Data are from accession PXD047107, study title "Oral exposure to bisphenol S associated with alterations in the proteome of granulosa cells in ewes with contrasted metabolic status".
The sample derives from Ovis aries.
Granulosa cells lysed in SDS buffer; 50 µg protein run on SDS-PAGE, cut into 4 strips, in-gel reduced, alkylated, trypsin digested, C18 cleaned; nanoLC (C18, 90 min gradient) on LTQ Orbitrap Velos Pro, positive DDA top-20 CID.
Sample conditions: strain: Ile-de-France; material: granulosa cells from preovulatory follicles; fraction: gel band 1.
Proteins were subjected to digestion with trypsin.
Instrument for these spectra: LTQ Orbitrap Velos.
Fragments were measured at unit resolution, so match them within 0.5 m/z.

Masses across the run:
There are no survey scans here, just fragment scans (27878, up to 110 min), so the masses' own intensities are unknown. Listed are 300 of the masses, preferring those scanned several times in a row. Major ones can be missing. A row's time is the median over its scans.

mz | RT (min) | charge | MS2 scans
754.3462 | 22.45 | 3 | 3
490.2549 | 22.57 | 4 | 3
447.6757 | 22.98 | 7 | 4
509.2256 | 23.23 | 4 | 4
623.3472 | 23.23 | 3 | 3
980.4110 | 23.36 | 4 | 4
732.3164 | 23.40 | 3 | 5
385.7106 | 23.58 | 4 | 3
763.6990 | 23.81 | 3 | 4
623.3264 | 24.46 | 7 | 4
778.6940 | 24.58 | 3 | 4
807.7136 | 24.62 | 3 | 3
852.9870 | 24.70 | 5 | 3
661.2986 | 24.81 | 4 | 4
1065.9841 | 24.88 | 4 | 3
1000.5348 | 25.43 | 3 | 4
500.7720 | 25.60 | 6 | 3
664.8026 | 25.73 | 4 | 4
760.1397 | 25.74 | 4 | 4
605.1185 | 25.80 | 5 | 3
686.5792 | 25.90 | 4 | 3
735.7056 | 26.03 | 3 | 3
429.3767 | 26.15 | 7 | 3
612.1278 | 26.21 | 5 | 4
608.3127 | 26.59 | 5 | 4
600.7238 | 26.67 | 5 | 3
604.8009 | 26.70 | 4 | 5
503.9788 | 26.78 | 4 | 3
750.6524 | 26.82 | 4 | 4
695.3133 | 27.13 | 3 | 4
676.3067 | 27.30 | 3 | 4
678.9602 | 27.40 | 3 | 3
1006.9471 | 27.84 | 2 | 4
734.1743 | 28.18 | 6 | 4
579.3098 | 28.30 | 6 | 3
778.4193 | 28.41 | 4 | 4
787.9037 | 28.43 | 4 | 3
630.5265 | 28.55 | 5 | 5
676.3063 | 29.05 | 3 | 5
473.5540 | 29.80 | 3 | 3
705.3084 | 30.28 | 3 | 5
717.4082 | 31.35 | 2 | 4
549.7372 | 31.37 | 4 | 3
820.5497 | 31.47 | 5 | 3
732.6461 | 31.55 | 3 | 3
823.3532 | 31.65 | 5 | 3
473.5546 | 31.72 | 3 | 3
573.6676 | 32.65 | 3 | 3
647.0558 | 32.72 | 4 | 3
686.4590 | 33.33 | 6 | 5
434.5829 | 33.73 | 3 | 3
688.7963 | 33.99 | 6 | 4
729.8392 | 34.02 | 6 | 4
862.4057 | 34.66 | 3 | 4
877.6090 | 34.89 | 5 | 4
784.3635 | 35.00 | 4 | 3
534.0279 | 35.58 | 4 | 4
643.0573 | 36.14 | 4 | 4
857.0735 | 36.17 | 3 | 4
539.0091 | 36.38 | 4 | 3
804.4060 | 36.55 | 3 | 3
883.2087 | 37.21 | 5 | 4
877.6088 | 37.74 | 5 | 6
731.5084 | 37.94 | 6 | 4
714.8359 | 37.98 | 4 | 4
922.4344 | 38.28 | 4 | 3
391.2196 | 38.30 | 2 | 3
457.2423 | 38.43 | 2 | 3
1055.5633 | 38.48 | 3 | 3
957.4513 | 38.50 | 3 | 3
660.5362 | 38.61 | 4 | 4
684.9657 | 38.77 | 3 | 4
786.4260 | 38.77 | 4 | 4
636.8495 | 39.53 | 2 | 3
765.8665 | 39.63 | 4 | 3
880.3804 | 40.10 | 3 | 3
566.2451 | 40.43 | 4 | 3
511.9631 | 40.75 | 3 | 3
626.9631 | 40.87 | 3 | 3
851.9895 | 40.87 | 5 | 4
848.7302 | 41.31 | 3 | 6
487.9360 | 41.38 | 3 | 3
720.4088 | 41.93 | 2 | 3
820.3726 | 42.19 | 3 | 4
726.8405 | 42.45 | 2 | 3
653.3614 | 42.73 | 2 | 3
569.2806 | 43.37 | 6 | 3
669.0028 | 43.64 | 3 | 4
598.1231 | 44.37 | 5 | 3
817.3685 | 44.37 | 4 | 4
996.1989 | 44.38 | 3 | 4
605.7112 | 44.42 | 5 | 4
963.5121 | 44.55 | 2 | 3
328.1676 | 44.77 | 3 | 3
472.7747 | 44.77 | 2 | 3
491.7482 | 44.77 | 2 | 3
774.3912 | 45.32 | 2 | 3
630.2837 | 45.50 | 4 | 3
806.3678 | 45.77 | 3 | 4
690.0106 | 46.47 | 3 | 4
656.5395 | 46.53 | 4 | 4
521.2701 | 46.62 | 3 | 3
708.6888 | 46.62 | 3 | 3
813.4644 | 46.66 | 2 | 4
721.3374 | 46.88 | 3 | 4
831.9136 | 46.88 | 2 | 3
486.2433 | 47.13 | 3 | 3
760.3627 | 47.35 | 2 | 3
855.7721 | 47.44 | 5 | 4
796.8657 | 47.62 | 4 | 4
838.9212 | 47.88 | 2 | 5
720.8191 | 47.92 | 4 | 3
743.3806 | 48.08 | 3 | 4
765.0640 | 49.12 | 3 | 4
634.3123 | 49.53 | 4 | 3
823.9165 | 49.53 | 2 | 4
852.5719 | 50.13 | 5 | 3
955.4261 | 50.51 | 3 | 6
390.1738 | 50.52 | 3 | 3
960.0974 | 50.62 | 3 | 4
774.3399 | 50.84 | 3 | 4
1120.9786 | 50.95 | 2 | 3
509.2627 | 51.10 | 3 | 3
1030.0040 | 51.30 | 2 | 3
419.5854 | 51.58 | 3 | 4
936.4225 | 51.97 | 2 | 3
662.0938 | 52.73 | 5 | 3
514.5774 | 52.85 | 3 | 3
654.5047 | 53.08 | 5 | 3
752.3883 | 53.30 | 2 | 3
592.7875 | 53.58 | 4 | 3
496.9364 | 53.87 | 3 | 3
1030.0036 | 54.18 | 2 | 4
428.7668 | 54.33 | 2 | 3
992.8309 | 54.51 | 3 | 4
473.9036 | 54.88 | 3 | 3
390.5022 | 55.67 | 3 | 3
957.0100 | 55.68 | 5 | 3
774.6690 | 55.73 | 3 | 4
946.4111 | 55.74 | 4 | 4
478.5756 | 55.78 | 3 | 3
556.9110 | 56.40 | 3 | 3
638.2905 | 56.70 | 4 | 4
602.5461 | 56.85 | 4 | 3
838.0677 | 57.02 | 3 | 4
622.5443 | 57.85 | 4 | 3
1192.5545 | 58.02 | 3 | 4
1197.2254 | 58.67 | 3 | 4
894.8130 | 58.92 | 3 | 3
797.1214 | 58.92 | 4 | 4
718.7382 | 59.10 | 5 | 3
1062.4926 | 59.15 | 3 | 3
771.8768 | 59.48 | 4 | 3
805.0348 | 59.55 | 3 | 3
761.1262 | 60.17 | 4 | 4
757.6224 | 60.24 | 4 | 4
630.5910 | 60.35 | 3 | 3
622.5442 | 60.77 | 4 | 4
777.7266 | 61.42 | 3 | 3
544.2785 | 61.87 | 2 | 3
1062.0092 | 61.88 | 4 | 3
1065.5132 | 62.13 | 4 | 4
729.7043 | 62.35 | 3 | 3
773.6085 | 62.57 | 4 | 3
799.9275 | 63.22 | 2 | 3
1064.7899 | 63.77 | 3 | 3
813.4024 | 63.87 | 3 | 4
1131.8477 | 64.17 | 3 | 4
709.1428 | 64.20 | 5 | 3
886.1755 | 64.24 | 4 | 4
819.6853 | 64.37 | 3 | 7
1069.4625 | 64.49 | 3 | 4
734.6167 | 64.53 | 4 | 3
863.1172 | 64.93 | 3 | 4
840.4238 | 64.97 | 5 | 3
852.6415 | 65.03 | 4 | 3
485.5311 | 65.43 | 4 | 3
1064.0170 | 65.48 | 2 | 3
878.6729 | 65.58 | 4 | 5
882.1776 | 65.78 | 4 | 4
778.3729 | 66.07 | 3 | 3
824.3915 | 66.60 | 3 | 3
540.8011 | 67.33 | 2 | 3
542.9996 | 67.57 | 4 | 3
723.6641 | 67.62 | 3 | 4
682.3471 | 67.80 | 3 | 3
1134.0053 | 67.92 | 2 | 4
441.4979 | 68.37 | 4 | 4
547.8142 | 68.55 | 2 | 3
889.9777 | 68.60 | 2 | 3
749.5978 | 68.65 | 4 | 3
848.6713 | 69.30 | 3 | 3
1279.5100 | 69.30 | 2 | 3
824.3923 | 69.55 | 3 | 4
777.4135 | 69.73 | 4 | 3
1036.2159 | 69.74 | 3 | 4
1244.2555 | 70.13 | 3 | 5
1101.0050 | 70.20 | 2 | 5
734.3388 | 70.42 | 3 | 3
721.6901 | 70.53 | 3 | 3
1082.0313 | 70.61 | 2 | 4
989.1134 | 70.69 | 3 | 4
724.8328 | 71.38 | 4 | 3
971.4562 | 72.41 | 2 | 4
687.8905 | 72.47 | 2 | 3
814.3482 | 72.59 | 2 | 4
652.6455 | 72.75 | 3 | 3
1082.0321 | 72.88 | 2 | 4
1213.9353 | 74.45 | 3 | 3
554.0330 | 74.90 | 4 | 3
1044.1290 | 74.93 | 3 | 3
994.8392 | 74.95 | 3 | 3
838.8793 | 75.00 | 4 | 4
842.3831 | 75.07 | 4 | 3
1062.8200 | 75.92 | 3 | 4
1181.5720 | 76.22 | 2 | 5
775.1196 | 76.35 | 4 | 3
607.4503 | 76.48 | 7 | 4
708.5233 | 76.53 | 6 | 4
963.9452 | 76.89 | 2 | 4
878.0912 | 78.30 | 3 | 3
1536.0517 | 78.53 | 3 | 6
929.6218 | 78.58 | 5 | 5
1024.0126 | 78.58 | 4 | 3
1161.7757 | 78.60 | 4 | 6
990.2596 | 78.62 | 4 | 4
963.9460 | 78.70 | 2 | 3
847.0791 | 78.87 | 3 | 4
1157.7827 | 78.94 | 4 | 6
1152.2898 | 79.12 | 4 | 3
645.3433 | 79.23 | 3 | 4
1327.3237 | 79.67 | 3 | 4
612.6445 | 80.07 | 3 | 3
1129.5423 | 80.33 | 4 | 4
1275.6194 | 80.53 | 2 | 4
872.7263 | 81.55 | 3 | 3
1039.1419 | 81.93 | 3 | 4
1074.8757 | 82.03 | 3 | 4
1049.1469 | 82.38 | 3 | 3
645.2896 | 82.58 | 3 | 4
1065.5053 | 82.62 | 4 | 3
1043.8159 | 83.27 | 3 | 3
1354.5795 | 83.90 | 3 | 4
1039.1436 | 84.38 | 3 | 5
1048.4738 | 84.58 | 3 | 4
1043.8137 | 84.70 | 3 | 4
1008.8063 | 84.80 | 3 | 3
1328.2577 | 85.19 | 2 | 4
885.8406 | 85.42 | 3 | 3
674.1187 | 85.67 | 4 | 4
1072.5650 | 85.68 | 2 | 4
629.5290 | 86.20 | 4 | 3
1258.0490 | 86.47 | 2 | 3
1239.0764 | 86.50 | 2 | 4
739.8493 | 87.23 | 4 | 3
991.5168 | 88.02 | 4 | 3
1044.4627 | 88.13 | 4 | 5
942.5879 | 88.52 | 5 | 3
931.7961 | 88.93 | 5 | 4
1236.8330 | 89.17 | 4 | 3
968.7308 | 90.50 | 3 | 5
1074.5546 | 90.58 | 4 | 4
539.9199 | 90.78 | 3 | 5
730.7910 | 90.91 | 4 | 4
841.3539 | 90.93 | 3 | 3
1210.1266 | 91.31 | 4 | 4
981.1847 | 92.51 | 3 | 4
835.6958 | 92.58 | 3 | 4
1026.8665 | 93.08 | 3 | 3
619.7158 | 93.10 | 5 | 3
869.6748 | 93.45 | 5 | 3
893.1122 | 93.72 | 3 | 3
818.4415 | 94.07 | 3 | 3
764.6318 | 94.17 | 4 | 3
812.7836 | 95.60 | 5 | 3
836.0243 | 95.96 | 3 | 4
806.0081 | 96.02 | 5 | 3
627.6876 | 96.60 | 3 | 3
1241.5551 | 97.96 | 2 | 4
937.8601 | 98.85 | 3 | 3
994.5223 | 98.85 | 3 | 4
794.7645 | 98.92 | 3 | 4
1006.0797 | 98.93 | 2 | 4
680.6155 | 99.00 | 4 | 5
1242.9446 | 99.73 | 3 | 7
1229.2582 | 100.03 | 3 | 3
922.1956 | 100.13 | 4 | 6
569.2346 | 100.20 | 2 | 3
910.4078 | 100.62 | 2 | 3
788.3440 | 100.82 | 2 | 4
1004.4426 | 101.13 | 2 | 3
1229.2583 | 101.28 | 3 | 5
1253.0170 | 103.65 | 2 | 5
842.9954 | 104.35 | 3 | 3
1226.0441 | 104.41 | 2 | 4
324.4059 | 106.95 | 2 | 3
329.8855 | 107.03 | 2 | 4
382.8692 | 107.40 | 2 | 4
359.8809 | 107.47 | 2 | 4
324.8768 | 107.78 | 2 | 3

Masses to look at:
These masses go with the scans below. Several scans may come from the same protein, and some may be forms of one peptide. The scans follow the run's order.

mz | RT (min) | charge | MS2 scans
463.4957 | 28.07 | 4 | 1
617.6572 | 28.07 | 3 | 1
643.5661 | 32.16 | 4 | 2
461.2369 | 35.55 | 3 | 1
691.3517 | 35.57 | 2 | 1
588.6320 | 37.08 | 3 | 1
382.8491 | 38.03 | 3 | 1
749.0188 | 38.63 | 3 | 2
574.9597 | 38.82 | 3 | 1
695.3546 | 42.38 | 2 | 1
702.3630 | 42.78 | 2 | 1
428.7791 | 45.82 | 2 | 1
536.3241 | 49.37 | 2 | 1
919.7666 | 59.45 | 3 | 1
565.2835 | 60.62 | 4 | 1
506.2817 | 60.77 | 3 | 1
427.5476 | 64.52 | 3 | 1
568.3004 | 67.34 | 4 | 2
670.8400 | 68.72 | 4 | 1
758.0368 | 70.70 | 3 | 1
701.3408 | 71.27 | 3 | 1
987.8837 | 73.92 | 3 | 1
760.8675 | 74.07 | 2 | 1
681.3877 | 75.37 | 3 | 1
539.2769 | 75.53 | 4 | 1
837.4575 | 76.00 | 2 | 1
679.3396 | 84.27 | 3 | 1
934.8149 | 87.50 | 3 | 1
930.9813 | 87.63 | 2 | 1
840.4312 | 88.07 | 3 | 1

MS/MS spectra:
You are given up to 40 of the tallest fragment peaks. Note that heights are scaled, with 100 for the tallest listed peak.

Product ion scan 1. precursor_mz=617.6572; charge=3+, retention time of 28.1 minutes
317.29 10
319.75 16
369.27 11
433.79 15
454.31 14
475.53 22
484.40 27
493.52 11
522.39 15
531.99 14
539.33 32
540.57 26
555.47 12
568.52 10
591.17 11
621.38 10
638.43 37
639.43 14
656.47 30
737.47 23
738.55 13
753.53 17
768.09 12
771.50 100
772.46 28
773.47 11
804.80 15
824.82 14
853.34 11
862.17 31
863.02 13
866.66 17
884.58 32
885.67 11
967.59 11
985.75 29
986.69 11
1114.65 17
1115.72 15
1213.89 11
Top candidate: KDGTHVVETLDTTHIGK (0.99)
Source protein: Coagulation factor XIII A chain (JEQ12_010816, A0A835ZX10)
Peak labels: y3 317.29; b6++ 319.75; b7++ 369.27; b8++ or y8-H2O++ 433.79; y4 454.31; b9-H2O++ 475.53; y9++ 493.52; b5-NH3 522.39; b10-H2O++ 531.99; b5 539.33; y5 555.47; b6-NH3 621.38; b6 638.43; y6 656.47; b7 737.47; b7 isotope 738.55; y7-H2O 753.53; b14++ 768.09; y7 771.50; y7 isotope 772.46; y15++ 804.80; b15++ 824.82; b16++ or y16-H2O++ 853.34; y16++ 862.17; b8 or y8-H2O 866.66; y8 884.58; y8 isotope 885.67; b9 967.59; y9 985.75; y9 isotope 986.69; y10 1114.65; y10 isotope 1115.72

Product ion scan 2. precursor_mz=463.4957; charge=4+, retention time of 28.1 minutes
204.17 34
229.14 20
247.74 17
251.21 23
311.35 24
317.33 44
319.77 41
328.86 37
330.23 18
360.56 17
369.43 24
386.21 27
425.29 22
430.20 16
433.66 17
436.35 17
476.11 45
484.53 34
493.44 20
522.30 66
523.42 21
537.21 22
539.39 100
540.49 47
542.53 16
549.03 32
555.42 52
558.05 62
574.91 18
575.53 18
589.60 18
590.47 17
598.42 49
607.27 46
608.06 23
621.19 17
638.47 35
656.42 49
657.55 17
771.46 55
Same neutral mass as scan 1, in a different charge state and at about the same time. Shared peaks include scan 1's b6, b6++, b7++, y3, y5, y6, y7 and y9++.
Top candidate: KDGTHVVETLDTTHIGK (0.99)
Source protein: Coagulation factor XIII A chain (JEQ12_010816, A0A835ZX10)
Peak labels: y2 204.17; y3 317.33; b6++ 319.77; y6++ 328.86; b7++ 369.43; y4-H2O 436.35; b9++ 484.53; y9++ 493.44; b5-NH3 522.30; b5-NH3 isotope 523.42; b5 539.39; b5 isotope 540.49; y5 555.42; y10++ 558.05; b11-H2O++ 589.60; b11++ 598.42; y11++ 607.27; b6 638.47; y6 656.42; y6 isotope 657.55; y7 771.46

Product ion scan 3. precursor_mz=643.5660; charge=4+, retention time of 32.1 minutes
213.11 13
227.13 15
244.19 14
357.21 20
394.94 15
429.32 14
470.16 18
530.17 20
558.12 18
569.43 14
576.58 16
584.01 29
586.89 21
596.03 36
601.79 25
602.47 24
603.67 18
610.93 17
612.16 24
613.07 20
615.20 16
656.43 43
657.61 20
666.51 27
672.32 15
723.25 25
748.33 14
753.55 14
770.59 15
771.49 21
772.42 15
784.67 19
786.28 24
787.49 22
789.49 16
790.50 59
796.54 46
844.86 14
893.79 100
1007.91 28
Top candidate: AIEDEGGNPDEIEITSEGNKKTPK (0.99)
Source protein: Uncharacterized protein (JEQ12_016440, A0A6P7E3D1)
Peak labels: y2-NH3 227.13; y2 244.19; b4 429.32; a5 530.17; b5 558.12; y16+++ 596.03; b6 615.20; y12++ 666.51; b7 672.32; y13++ 723.25; y21+++ 753.55; b8 786.28; y22-H2O+++ 790.50; y22+++ 796.54; y15++ 844.86; y16++ 893.79; y19++ 1007.91

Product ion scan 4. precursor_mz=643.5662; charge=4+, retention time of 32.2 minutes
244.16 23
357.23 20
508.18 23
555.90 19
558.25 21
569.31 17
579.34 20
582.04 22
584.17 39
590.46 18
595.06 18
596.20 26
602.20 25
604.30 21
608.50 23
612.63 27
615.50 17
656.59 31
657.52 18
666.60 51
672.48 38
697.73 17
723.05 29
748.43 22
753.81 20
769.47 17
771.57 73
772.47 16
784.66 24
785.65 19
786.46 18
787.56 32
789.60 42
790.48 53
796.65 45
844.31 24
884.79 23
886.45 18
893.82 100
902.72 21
The same precursor as scan 3 and at about the same time. Shared peaks include that scan's b5, y2, y12++, y13++, y16++, y16+++ and y22+++.
Top candidate: AIEDEGGNPDEIEITSEGNKKTPK (0.99)
Source protein: Uncharacterized protein (JEQ12_016440, A0A6P7E3D1)
Peak labels: y2 244.16; b5 558.25; y16+++ 596.20; y12++ 666.60; b7 or y19+++ 672.48; y13++ 723.05; y14++ 787.56; y22+++ 796.65; y16++ 893.82

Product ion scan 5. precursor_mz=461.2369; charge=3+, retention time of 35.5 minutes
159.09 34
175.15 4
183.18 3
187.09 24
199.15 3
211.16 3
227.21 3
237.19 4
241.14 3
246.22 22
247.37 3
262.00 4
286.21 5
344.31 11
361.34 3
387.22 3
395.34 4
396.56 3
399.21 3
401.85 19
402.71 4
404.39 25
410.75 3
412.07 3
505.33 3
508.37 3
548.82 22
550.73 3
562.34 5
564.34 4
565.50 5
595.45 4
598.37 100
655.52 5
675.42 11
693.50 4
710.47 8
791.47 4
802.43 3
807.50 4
Top candidate: SVVSFDEVKESR (0.90)
Source protein: Uncharacterized protein (JEQ12_016440, A0A6P7E3D1)
Peak labels: a2 159.09; y1 175.15; b2 187.09; b3 286.21; y8++ 505.33; y9++ 548.82; y10++ 598.37

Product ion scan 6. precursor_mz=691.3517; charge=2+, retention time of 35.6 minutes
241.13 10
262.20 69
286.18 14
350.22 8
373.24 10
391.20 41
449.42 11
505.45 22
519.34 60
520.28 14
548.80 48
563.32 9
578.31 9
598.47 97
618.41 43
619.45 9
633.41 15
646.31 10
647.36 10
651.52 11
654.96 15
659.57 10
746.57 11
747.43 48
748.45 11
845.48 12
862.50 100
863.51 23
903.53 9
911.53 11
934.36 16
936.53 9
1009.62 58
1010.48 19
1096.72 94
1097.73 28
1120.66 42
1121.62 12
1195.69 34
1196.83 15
Same neutral mass as scan 5, in a different charge state and at about the same time. Recurring here: that scan's b3, y8++, y9++ and y10++.
Top candidate: SVVSFDEVKESR (0.99)
Source protein: Uncharacterized protein (JEQ12_016440, A0A6P7E3D1)
Peak labels: y2 262.20; b3 286.18; b4 373.24; y3 391.20; y8++ 505.45; y4 519.34; b5 520.28; y9++ 548.80; y10++ 598.47; y5 618.41; y5 isotope 619.45; y6 747.43; y6 isotope 748.45; b8-H2O or y7-NH3 845.48; y7 862.50; b8 863.51; y8 1009.62; y8 isotope 1010.48; y9 1096.72; y9 isotope 1097.73; b10 1120.66; b10 isotope 1121.62; y10 1195.69; y10 isotope 1196.83

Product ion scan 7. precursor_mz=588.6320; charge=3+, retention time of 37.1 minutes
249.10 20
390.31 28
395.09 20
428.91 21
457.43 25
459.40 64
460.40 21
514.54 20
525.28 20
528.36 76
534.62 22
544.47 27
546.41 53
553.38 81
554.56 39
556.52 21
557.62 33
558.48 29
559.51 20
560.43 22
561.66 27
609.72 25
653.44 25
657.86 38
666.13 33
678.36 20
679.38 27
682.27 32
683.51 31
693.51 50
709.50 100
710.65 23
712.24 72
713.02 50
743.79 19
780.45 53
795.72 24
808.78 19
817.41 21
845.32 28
Top candidate: HSAVLGQYQAYSGQVR (0.99)
Source protein: Hexose-6-phosphate dehydrogenase/glucose 1-dehydrogenase (H6PD, A0AC11C3X9)
Peak labels: b8++ 428.91; y4 459.40; y4 isotope 460.40; b10++ 528.36; y5 546.41; b12++ 653.44; b13++ 682.27; b7 693.51; y6 709.50; y6 isotope 710.65; y7 780.45; b15++ 795.72

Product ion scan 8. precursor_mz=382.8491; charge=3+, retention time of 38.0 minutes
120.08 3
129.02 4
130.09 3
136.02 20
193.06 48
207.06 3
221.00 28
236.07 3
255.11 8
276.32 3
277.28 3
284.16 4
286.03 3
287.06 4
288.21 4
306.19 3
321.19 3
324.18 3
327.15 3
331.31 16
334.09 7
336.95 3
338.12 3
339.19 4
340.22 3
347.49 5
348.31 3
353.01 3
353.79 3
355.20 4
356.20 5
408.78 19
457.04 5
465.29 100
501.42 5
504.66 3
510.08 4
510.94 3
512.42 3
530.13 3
Top candidate: not identified

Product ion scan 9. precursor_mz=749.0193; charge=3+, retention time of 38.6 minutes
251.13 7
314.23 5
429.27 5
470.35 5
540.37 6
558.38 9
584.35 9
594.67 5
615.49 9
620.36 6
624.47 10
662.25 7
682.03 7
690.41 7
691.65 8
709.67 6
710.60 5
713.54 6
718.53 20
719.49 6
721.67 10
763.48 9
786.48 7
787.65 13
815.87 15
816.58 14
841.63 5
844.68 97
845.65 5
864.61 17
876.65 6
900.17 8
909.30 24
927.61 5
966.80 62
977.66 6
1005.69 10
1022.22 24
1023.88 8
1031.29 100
Against scan 3, this peptide measures about 326.20 Da lighter. Recurring here: that scan's b4, b5 and b8. Moved by the same mass, divided by the ion's charge: that scan's y15++ to 682.03 (y12++ here), y19++ to 844.68 (y16++ here).
Top candidate: AIEDEGGNPDEIEITSEGNKK (0.99)
Source protein: Uncharacterized protein (JEQ12_016440, A0A6P7E3D1)
Peak labels: b3 314.23; b4 429.27; b5-H2O 540.37; b5 558.38; b6 or y11-H2O++ 615.49; y11++ 624.47; y12++ 682.03; y13-H2O++ 721.67; y7 763.48; b8 786.48; y14++ 787.65; y15++ 815.87; y16++ 844.68; y8 876.65; y17-H2O++ 900.17; y17++ 909.30; y18++ 966.80; y9 1005.69; y19-H2O++ 1022.22; y19++ 1031.29

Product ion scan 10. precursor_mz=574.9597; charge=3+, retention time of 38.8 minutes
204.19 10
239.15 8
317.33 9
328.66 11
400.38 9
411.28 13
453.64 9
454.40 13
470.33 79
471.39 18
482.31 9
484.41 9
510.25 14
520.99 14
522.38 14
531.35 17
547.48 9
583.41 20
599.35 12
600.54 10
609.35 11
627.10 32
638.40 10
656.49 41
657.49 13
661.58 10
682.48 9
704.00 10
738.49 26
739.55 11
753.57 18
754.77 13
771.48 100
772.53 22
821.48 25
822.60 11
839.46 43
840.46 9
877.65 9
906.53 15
Compared with scan 1, this peptide measures about 128.09 Da lighter. Shared peaks include scan 1's y3, y4, y6 and y7. Shifted by that mass, divided by the ion's charge: that scan's b5 to 411.28 (b4 here), b6 to 510.25 (b5 here), b7 to 609.35 (b6 here), b9 to 839.46 (b8 here), b14++ to 704.00 (b13++ here).
Top candidate: DGTHVVETLDTTHIGK (0.99)
Source protein: Coagulation factor XIII A chain (JEQ12_010816, A0A835ZX10)
Peak labels: y2 204.19; y3 317.33; b4 411.28; y4 454.40; a5 482.31; y9-H2O++ or y13+++ 484.41; b5 510.25; b6 609.35; y6 656.49; y6 isotope 657.49; b13++ 704.00; b7 738.49; b7 isotope 739.55; y7 771.48; y7 isotope 772.53; b8-H2O 821.48; b8-H2O isotope 822.60; b8 839.46; b8 isotope 840.46

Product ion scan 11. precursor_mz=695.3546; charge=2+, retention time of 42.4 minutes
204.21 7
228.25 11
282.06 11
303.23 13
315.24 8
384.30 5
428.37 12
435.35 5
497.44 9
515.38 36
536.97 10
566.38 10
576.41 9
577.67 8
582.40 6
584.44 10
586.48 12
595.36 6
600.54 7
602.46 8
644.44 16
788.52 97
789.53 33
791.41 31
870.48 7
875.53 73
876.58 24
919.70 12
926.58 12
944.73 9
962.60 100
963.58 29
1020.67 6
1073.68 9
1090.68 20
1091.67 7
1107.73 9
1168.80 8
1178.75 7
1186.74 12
Top candidate: LSVQSSPDC[Carbamidomethyl]IVGK (0.99)
Source protein: Coagulation factor XIII A chain (JEQ12_010816, A0A835ZX10)
Peak labels: y2 204.21; y3 303.23; b4 428.37; b5-H2O 497.44; b5 515.38; y10-H2O++ 536.97; y5 576.41; b6-H2O 584.44; y11-H2O++ 586.48; y11++ 595.36; b6 602.46; y7 788.52; y7 isotope 789.53; y8 875.53; y8 isotope 876.58; y9 962.60; y9 isotope 963.58; y10-NH3 1073.68; y10 1090.68; y10 isotope 1091.67; b11-H2O 1168.80; b11 1186.74

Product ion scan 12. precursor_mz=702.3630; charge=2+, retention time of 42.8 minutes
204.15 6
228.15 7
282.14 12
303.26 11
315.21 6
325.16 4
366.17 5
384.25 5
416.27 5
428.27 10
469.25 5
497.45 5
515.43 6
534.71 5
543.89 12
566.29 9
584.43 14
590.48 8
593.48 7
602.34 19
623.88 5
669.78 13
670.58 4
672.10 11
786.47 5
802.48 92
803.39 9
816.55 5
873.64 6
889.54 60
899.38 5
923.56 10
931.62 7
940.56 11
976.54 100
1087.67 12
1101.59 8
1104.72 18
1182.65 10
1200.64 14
Against scan 11, the neutral mass is about 14.02 Da heavier. Shared peaks include scan 11's b4, b5, b6, y2 and y3. Moved by the same mass: that scan's b11 to 1200.64, y5 to 590.48, y7 to 802.48, y8 to 889.54, y9 to 976.54.
Top candidate: LSVQSSPDC[Propionamide]IVGK (0.90)
Source protein: Coagulation factor XIII A chain (JEQ12_010816, A0A835ZX10)
Peak labels: y2 204.15; b3-H2O 282.14; y3 303.26; y4 416.27; b4 428.27; b5-H2O 497.45; b5 515.43; y10-H2O++ 543.89; b6-H2O 584.43; y5 590.48; y11-H2O++ 593.48; b6 602.34; a8 786.47; y7 802.48; y7 isotope 803.39; y8 889.54; y9 976.54; b10 1101.59; y10 1104.72; b11-H2O 1182.65; b11 1200.64

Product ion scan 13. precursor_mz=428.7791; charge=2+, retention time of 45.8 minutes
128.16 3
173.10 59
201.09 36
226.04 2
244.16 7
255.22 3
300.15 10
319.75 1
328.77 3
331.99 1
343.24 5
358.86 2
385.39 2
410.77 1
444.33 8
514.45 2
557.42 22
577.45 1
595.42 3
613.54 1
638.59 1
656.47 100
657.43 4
Top candidate: SIVLTVPK (0.99)
Source protein: Coagulation factor XIII A chain (JEQ12_010816, A0A835ZX10)
Peak labels: a2 173.10; b2 201.09; y2 244.16; b3 300.15; y6++ 328.77; y3 343.24; y4 444.33; y5 557.42; b6-H2O 595.42; y6 656.47; y6 isotope 657.43

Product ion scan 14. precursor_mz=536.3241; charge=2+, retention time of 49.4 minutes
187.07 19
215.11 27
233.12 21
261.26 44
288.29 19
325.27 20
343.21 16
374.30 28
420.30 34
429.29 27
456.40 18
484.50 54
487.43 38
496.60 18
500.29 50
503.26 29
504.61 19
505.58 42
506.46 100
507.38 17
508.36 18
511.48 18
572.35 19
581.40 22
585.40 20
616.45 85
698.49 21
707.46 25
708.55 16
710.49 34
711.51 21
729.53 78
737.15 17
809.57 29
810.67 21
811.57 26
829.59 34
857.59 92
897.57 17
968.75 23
Top candidate: LTQLELINK (0.99)
Source protein: Nesprin-2 (JEQ12_018369, A0A836AEC2)
Peak labels: b2 215.11; y2 261.26; b3-H2O 325.27; b3 343.21; y3 374.30; y7++ 429.29; b4 456.40; y4 487.43; b5 585.40; y5 616.45; b6 698.49; y6 729.53; b7 811.57; y7 857.59; a8 897.57

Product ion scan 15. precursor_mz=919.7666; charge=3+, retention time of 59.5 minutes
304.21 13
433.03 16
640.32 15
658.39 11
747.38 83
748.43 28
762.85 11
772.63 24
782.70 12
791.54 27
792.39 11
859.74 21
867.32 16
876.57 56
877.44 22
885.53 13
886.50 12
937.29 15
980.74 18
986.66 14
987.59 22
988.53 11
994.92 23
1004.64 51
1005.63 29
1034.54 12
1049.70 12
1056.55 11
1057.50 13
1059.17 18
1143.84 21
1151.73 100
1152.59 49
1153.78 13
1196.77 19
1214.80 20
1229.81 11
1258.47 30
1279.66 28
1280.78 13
Top candidate: EIGGDGIKDITDTYKFQEGQEEER (0.99)
Source protein: Coagulation factor XIII A chain (JEQ12_010816, A0A835ZX10)
Peak labels: y2 304.21; b13++ 658.39; y6 747.38; y6 isotope 748.43; y12++ 772.63; y7 876.57; y7 isotope 877.44; b9 885.53; y15++ 937.29; b10-H2O 980.74; y8-H2O 986.66; y8-NH3 987.59; y8-NH3 isotope 988.53; y16++ 994.92; y8 1004.64; y8 isotope 1005.63; b19++ 1034.54; y17-H2O++ 1049.70; y19++ 1143.84; y9 1151.73; y9 isotope 1152.59; b12-H2O 1196.77; b12 1214.80; y21++ 1229.81; y22++ 1258.47; y10 1279.66; y10 isotope 1280.78

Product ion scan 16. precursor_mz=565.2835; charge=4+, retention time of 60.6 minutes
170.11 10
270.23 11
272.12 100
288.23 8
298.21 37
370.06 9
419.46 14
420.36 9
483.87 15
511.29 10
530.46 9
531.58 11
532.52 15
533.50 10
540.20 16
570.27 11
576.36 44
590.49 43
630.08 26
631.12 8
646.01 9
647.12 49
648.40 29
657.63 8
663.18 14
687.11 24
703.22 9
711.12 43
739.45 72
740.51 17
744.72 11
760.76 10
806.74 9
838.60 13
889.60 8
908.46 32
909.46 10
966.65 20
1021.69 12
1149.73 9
Top candidate: RGQSFYVQIDFNRPYDPR (0.99)
Source protein: Coagulation factor XIII A chain (JEQ12_010816, A0A835ZX10)
Peak labels: y2 272.12; b8++ 483.87; b9-H2O++ 531.58; b9++ 540.20; b5 576.36; y9++ 590.49; y10++ 647.12; y11++ 711.12; b6 739.45; b6 isotope 740.51; y12++ 760.76; b13++ 806.74; b7 838.60; b8 966.65

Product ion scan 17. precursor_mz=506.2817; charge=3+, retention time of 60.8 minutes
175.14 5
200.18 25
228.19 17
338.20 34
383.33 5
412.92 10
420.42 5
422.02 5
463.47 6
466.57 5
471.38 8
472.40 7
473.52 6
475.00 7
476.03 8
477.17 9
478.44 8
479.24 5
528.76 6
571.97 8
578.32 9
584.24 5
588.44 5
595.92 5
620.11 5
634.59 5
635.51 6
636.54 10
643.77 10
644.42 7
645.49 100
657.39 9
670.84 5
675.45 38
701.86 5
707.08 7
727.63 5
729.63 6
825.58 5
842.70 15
Top candidate: NLFRPTLPSASWK (0.90)
Source protein: Hexose-6-phosphate dehydrogenase/glucose 1-dehydrogenase (H6PD, A0AC11C3X9)
Peak labels: a2 200.18; b2 228.19; y6++ 338.20; b7-H2O++ 412.92; y3 420.42; b7++ 422.02; y10++ 571.97; y5 578.32; y11-H2O++ 636.54; y11++ 645.49; y6-H2O 657.39; y6 675.45; b6 729.63; b7 842.70

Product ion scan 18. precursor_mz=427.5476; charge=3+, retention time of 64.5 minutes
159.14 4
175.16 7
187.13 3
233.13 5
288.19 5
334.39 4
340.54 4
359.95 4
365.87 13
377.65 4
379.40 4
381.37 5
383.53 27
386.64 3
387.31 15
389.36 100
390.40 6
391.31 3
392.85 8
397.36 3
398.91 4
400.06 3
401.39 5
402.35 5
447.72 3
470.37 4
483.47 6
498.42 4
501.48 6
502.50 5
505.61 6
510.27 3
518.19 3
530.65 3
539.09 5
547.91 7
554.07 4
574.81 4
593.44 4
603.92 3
Top candidate: EMKDYGPAKGGK (0.35)
Source protein: HMG box domain-containing protein (JEQ12_008345, A0A835ZPW4), if the peptide is right
Peak labels: a2 233.13; y4 or y8++ 389.36

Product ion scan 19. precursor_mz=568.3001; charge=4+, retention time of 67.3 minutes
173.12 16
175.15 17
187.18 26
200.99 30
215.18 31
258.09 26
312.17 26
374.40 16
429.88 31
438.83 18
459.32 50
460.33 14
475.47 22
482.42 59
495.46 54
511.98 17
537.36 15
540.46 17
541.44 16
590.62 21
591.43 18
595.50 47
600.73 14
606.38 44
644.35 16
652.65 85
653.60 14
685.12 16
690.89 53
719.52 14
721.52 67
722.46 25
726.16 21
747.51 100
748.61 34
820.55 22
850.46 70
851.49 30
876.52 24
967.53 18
Top candidate: AEFKNETFNVTLEPLSFKR (0.99)
Source protein: Coagulation factor XIII A chain (JEQ12_010816, A0A835ZX10)
Peak labels: a2 173.12; y1 175.15; b2 200.99; y6++ 374.40; y7++ 438.83; b4-NH3 459.32; b4-NH3 isotope 460.33; y8++ 495.46; y4 537.36; y10++ 595.50; y11++ 652.65; y17+++ 690.89; b6 719.52; y12++ 726.16; y6 747.51; y6 isotope 748.61; b7 820.55; y7 876.52; b8 967.53

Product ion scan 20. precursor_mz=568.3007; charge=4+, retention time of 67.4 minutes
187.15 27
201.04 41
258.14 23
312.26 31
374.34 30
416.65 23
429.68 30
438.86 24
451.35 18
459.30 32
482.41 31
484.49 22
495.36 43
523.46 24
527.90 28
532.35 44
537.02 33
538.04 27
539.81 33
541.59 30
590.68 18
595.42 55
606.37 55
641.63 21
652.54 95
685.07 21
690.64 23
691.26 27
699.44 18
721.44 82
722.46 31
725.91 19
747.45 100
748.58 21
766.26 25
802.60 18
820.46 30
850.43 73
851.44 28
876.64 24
Same precursor as scan 19 and at about the same time. Shared peaks include that scan's y6, y6++, y7, y7++, y8++, y10++, y11++ and y12++.
Top candidate: AEFKNETFNVTLEPLSFKR (0.99)
Source protein: Coagulation factor XIII A chain (JEQ12_010816, A0A835ZX10)
Peak labels: b2 201.04; y6++ 374.34; y7++ 438.86; b8++ or y12+++ 484.49; y8++ 495.36; y4 or y9-H2O++ 537.02; b9++ 541.59; b10++ 590.68; y10++ 595.42; b11++ or y16+++ 641.63; y11++ 652.54; b18+++ 699.44; y12++ 725.91; y6 747.45; y6 isotope 748.58; b7 820.46; y7 876.64

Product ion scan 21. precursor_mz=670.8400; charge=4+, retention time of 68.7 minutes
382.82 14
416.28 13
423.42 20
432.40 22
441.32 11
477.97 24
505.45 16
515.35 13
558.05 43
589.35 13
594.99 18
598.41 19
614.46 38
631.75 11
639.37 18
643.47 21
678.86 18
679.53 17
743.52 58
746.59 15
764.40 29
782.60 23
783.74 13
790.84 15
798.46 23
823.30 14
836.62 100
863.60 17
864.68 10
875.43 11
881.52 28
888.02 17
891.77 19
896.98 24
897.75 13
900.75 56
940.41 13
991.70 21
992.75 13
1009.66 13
Top candidate: EIRPNATVQWEELC[Carbamidomethyl]RPWVSGPR (0.99)
Source protein: Coagulation factor XIII A chain (JEQ12_010816, A0A835ZX10)
Peak labels: y4 416.28; b8++ 441.32; y8++ 477.97; b9++ 505.45; y5 515.35; y9++ or y13+++ 558.05; b10++ 598.41; y10++ 614.46; y11++ 678.86; y12++ 743.52; b7-H2O 764.40; b7 782.60; b7 isotope 783.74; y7 798.46; y13++ 836.62; b8 881.52; y14++ 900.75; y16-H2O++ or b9-H2O 991.70; b9 1009.66

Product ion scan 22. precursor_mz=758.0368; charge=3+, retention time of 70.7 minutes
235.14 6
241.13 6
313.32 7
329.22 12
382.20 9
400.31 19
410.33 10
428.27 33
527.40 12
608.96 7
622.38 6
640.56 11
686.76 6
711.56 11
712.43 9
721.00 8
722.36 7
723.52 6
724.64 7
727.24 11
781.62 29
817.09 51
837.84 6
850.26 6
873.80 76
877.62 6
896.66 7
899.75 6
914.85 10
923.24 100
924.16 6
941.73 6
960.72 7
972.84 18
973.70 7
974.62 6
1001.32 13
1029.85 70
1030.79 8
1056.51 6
Top candidate: DVGGVVLANAC[Carbamidomethyl]GPC[Carbamidomethyl]IGQWDRK (0.99)
Source protein: Aconitase 2 (ACO2, A0AC11DBY7)
Peak labels: b4 329.22; y3-H2O or a5 400.31; b5-H2O 410.33; b5 428.27; b6 527.40; y10++ 608.96; b7-H2O 622.38; b7 640.56; b8 711.56; y12++ 724.64; y13++ 781.62; y14++ 817.09; y15++ 873.80; b10 896.66; y16++ 923.24; y17++ 972.84; y18++ 1001.32; y19++ 1029.85; b11 1056.51

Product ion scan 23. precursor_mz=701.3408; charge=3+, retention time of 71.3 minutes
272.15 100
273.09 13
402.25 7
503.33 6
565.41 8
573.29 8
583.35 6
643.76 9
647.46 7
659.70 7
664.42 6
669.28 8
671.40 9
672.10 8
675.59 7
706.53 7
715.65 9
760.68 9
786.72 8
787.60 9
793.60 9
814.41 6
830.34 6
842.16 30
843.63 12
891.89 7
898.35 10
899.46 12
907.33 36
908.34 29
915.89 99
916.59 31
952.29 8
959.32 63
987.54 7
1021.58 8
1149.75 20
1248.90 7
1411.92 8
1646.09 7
Compared with scan 16, this peptide measures about 156.10 Da lighter. Shared peaks include scan 16's y2 and y12++. Moved by the same mass: that scan's b6 to 583.35 (b5 here).
Top candidate: GQSFYVQIDFNRPYDPR (0.90)
Source protein: Coagulation factor XIII A chain (JEQ12_010816, A0A835ZX10)
Peak labels: y2 272.15; b5-H2O 565.41; b5 583.35; y5 647.46; b6-H2O 664.42; y12++ 760.68; y13++ 842.16; y7-H2O 899.46; b15++ or y14++ 915.89; y15++ 959.32

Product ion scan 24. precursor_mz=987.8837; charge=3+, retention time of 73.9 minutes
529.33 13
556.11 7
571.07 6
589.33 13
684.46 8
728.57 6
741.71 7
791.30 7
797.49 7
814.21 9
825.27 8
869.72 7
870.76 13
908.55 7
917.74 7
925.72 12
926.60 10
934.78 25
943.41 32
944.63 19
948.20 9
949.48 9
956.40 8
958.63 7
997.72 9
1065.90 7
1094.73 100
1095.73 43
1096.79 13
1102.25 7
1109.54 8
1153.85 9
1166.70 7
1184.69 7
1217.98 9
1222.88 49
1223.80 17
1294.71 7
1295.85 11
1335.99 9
Top candidate: SKGTAEKLQPEDITQIQPQQLVLQLR (0.90)
Source protein: Integrin beta-1 (ITGB1, B0FYY4)
Peak labels: y4 529.33; b7-H2O 684.46; y6 741.71; b8-H2O 797.49; b15++ 814.21; y7 869.72; b16++ 870.76; b17-H2O++ or b9-H2O 925.72; b17++ 934.78; b9 943.41; y8 997.72; y9 1094.73; y9 isotope 1095.73; b20-H2O++ 1102.25; y10 1222.88; y10 isotope 1223.80; y22++ 1294.71; y11 1335.99

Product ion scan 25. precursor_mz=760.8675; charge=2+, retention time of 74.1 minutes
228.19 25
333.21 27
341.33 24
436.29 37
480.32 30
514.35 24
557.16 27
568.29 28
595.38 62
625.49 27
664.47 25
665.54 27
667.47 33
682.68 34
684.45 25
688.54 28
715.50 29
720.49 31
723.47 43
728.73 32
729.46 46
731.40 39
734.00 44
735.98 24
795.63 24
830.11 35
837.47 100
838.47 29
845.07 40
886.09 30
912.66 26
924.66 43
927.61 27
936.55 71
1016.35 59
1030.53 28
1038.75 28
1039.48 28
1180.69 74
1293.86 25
Top candidate: unidentified

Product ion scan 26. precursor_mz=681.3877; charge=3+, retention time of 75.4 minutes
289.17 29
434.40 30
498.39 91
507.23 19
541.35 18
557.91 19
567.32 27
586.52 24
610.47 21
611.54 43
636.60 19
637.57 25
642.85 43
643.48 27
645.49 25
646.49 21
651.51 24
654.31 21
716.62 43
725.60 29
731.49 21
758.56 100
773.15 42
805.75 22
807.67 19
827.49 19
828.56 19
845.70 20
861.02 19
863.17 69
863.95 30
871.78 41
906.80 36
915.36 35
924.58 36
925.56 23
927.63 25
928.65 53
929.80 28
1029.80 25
Top candidate: IAHPGDHVSVTGIFLPILR (0.99)
Source protein: Minichromosome maintenance complex component 7 (MCM7, A0AC11DS17)
Peak labels: y4 498.39; b11++ 557.91; b12++ 586.52; y5 611.54; b13++ 642.85; b14++ 716.62; y6 758.56; b15++ 773.15; b8 827.49; y16++ 861.02; y7 871.78; y8 928.65; y9 1029.80

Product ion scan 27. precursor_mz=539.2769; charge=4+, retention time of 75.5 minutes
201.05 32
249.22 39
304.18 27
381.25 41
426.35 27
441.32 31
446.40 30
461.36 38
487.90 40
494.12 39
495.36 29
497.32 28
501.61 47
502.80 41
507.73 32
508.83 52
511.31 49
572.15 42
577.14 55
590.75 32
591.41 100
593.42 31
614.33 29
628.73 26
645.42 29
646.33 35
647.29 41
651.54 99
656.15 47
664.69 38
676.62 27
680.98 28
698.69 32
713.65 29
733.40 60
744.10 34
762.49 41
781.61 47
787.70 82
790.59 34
Top candidate: GTYIPVPVVSELQSGKWGAK + a calcium ion in place of two protons (+37.947 Da) (site open) (0.40)
Source protein: Coagulation factor XIII A chain (JEQ12_010816, A0A835ZX10), if the peptide is right
Peak labels: b3-H2O 304.18; y4 461.36; b10++ 507.73; y14+++ 508.83; b11++ 590.75; y6 646.33; b12++ 647.29; y12++ 664.69; y13++ 713.65; y7 733.40; y14++ 762.49

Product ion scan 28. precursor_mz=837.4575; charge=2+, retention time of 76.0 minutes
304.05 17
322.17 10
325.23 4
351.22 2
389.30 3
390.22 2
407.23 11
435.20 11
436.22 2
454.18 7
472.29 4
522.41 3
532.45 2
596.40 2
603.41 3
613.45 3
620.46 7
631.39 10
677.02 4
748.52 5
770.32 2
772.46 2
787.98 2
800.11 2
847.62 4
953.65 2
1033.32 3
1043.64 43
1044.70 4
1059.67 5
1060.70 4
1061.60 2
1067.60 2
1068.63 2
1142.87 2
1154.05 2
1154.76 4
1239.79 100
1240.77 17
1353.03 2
Top candidate: GTYIPVPVVSELQSGK (0.90)
Source protein: Coagulation factor XIII A chain (JEQ12_010816, A0A835ZX10)
Peak labels: b3-H2O 304.05; b3 322.17; a4 407.23; b4 435.20; b4 isotope 436.22; y10++ 522.41; a6 603.41; b6-H2O 613.45; y12++ 620.46; b6 631.39; y13++ 677.02; y7 748.52; y8 847.62; y10 1043.64; y10 isotope 1044.70; y12 1239.79; y12 isotope 1240.77

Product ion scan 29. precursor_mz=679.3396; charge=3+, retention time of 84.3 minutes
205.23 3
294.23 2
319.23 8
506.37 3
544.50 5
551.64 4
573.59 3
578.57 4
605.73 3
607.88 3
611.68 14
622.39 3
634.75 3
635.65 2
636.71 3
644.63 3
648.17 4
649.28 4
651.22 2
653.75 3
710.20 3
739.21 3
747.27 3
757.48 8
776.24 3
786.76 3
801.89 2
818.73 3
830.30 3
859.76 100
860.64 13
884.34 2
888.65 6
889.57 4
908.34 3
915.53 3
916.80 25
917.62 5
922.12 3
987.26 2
Top candidate: GFNPQDYLNVMNVHLFK (0.99)
Source protein: Coagulation factor XIII A chain (JEQ12_010816, A0A835ZX10)
Peak labels: b2 205.23; y2 294.23; b3 319.23; y9++ 551.64; y15+++ 611.68; y6 757.48; y14++ 859.76; y7 888.65; y7 isotope 889.57; y15++ 916.80

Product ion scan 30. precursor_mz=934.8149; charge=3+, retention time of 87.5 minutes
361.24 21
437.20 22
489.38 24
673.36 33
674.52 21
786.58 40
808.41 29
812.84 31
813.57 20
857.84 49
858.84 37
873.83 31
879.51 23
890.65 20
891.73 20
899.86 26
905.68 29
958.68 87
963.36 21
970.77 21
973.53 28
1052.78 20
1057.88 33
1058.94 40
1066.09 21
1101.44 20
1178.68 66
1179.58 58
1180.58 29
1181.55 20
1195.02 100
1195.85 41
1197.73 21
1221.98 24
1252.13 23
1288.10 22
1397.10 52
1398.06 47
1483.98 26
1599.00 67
Top candidate: no confident match

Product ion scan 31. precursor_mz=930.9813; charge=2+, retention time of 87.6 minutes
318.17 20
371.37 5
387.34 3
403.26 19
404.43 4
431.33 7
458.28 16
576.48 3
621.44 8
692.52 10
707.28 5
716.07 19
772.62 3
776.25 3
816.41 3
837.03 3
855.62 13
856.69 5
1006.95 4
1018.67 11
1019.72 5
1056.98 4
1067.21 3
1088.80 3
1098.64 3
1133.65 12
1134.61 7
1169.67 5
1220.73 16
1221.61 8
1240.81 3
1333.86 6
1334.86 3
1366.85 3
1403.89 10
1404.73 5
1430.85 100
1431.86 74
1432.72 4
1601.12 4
Top candidate: LFGLPLSDYYAYSPVR (0.99)
Source protein: Hexose-6-phosphate dehydrogenase/glucose 1-dehydrogenase (H6PD, A0AC11C3X9)
Peak labels: b3 318.17; y3 371.37; a4 403.26; b4 431.33; y4 458.28; y5 621.44; y6 692.52; y12++ 716.07; y13++ 772.62; y7 855.62; y7 isotope 856.69; y8 1018.67; y8 isotope 1019.72; y9 1133.65; y9 isotope 1134.61; b10 1169.67; y10 1220.73; y10 isotope 1221.61; b11 1240.81; y11 1333.86; y11 isotope 1334.86; b12 1403.89; b12 isotope 1404.73; y12 1430.85; y12 isotope 1431.86

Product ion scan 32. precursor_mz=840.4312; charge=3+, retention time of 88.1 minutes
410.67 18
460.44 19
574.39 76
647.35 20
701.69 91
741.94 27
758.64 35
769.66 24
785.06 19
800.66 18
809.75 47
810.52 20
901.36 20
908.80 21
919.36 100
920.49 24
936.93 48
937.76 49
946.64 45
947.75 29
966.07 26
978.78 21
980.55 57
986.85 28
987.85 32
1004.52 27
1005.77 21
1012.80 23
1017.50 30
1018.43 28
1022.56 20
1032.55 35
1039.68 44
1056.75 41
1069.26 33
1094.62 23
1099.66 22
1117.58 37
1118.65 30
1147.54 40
Top candidate: DLEILM[Oxidation]STLPSVSLVEETEERL (0.60)
Source protein: Nesprin-2 (JEQ12_018369, A0A836AEC2), if the peptide is right
Peak labels: b8++ 460.44; y5 647.35; b13++ 701.69; b14++ 758.64; b8-H2O 901.36; b8 919.36; b8 isotope 920.49; b17++ 936.93; b18-H2O++ 978.78; b18++ 987.85; y8 1004.52; b9 1032.55; y9-H2O 1099.66; y9 1117.58; y9 isotope 1118.65

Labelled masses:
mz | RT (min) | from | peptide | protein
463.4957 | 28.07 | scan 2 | KDGTHVVETLDTTHIGK | Coagulation factor XIII A chain (A0A835ZX10)
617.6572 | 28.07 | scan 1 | KDGTHVVETLDTTHIGK | Coagulation factor XIII A chain (A0A835ZX10)
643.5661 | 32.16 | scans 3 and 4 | AIEDEGGNPDEIEITSEGNKKTPK | Uncharacterized protein (A0A6P7E3D1)
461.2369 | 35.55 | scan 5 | SVVSFDEVKESR | Uncharacterized protein (A0A6P7E3D1)
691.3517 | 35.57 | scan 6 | SVVSFDEVKESR | Uncharacterized protein (A0A6P7E3D1)
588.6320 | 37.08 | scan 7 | HSAVLGQYQAYSGQVR | H6PD
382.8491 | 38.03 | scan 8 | unknown | -
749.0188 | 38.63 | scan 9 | AIEDEGGNPDEIEITSEGNKK | Uncharacterized protein (A0A6P7E3D1)
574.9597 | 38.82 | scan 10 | DGTHVVETLDTTHIGK | Coagulation factor XIII A chain (A0A835ZX10)
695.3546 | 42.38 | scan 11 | LSVQSSPDC[Carbamidomethyl]IVGK | Coagulation factor XIII A chain (A0A835ZX10)
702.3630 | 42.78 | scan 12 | LSVQSSPDC[Propionamide]IVGK | Coagulation factor XIII A chain (A0A835ZX10)
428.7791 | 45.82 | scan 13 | SIVLTVPK | Coagulation factor XIII A chain (A0A835ZX10)
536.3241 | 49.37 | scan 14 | LTQLELINK | Nesprin-2 (A0A836AEC2)
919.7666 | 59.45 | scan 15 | EIGGDGIKDITDTYKFQEGQEEER | Coagulation factor XIII A chain (A0A835ZX10)
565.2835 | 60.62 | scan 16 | RGQSFYVQIDFNRPYDPR | Coagulation factor XIII A chain (A0A835ZX10)
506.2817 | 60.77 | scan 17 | NLFRPTLPSASWK | H6PD
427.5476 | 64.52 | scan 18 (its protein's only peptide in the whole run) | EMKDYGPAKGGK (only a guess) | HMG box domain-containing protein (A0A835ZPW4), if the peptide is right (rests on one peptide)
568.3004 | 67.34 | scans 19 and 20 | AEFKNETFNVTLEPLSFKR | Coagulation factor XIII A chain (A0A835ZX10)
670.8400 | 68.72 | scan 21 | EIRPNATVQWEELC[Carbamidomethyl]RPWVSGPR | Coagulation factor XIII A chain (A0A835ZX10)
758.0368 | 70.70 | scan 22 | DVGGVVLANAC[Carbamidomethyl]GPC[Carbamidomethyl]IGQWDRK | ACO2
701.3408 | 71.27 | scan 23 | GQSFYVQIDFNRPYDPR | Coagulation factor XIII A chain (A0A835ZX10)
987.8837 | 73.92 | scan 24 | SKGTAEKLQPEDITQIQPQQLVLQLR | ITGB1
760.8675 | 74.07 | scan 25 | unknown | -
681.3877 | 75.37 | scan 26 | IAHPGDHVSVTGIFLPILR | MCM7
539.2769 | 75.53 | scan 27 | GTYIPVPVVSELQSGKWGAK, carrying a calcium ion in place of two protons (+37.947 Da) at an undetermined site (only a guess) | Coagulation factor XIII A chain (A0A835ZX10), if the peptide is right
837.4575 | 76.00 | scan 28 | GTYIPVPVVSELQSGK | Coagulation factor XIII A chain (A0A835ZX10)
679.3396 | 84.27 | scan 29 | GFNPQDYLNVMNVHLFK | Coagulation factor XIII A chain (A0A835ZX10)
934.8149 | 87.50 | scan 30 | unknown | -
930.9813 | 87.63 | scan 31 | LFGLPLSDYYAYSPVR | H6PD
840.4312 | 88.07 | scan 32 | DLEILM[Oxidation]STLPSVSLVEETEERL (uncertain) | Nesprin-2 (A0A836AEC2), if the peptide is right

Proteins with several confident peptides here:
- Scans 1, 2, 10, 11, 12, 13, 15, 16, 19, 20, 21, 23, 28 and 29: 11 peptides of Coagulation factor XIII A chain (JEQ12_010816, A0A835ZX10). These scans cover residues 122-138, 162-179, 198-213, 228-240, 530-546, 552-575, 650-668, 708-715 and 766-787 of its 815 residues. Scan 27 may belong here too.
- Scans 3, 4, 5, 6 and 9: 3 peptides of Uncharacterized protein (JEQ12_016440, A0A6P7E3D1). These scans cover residues 64-87 and 1294-1305 of its 1596 residues.
- Scans 7, 17 and 31: 3 peptides of Hexose-6-phosphate dehydrogenase/glucose 1-dehydrogenase (H6PD, A0AC11C3X9). These scans cover residues 339-354, 450-462 and 472-487 of its 825 residues.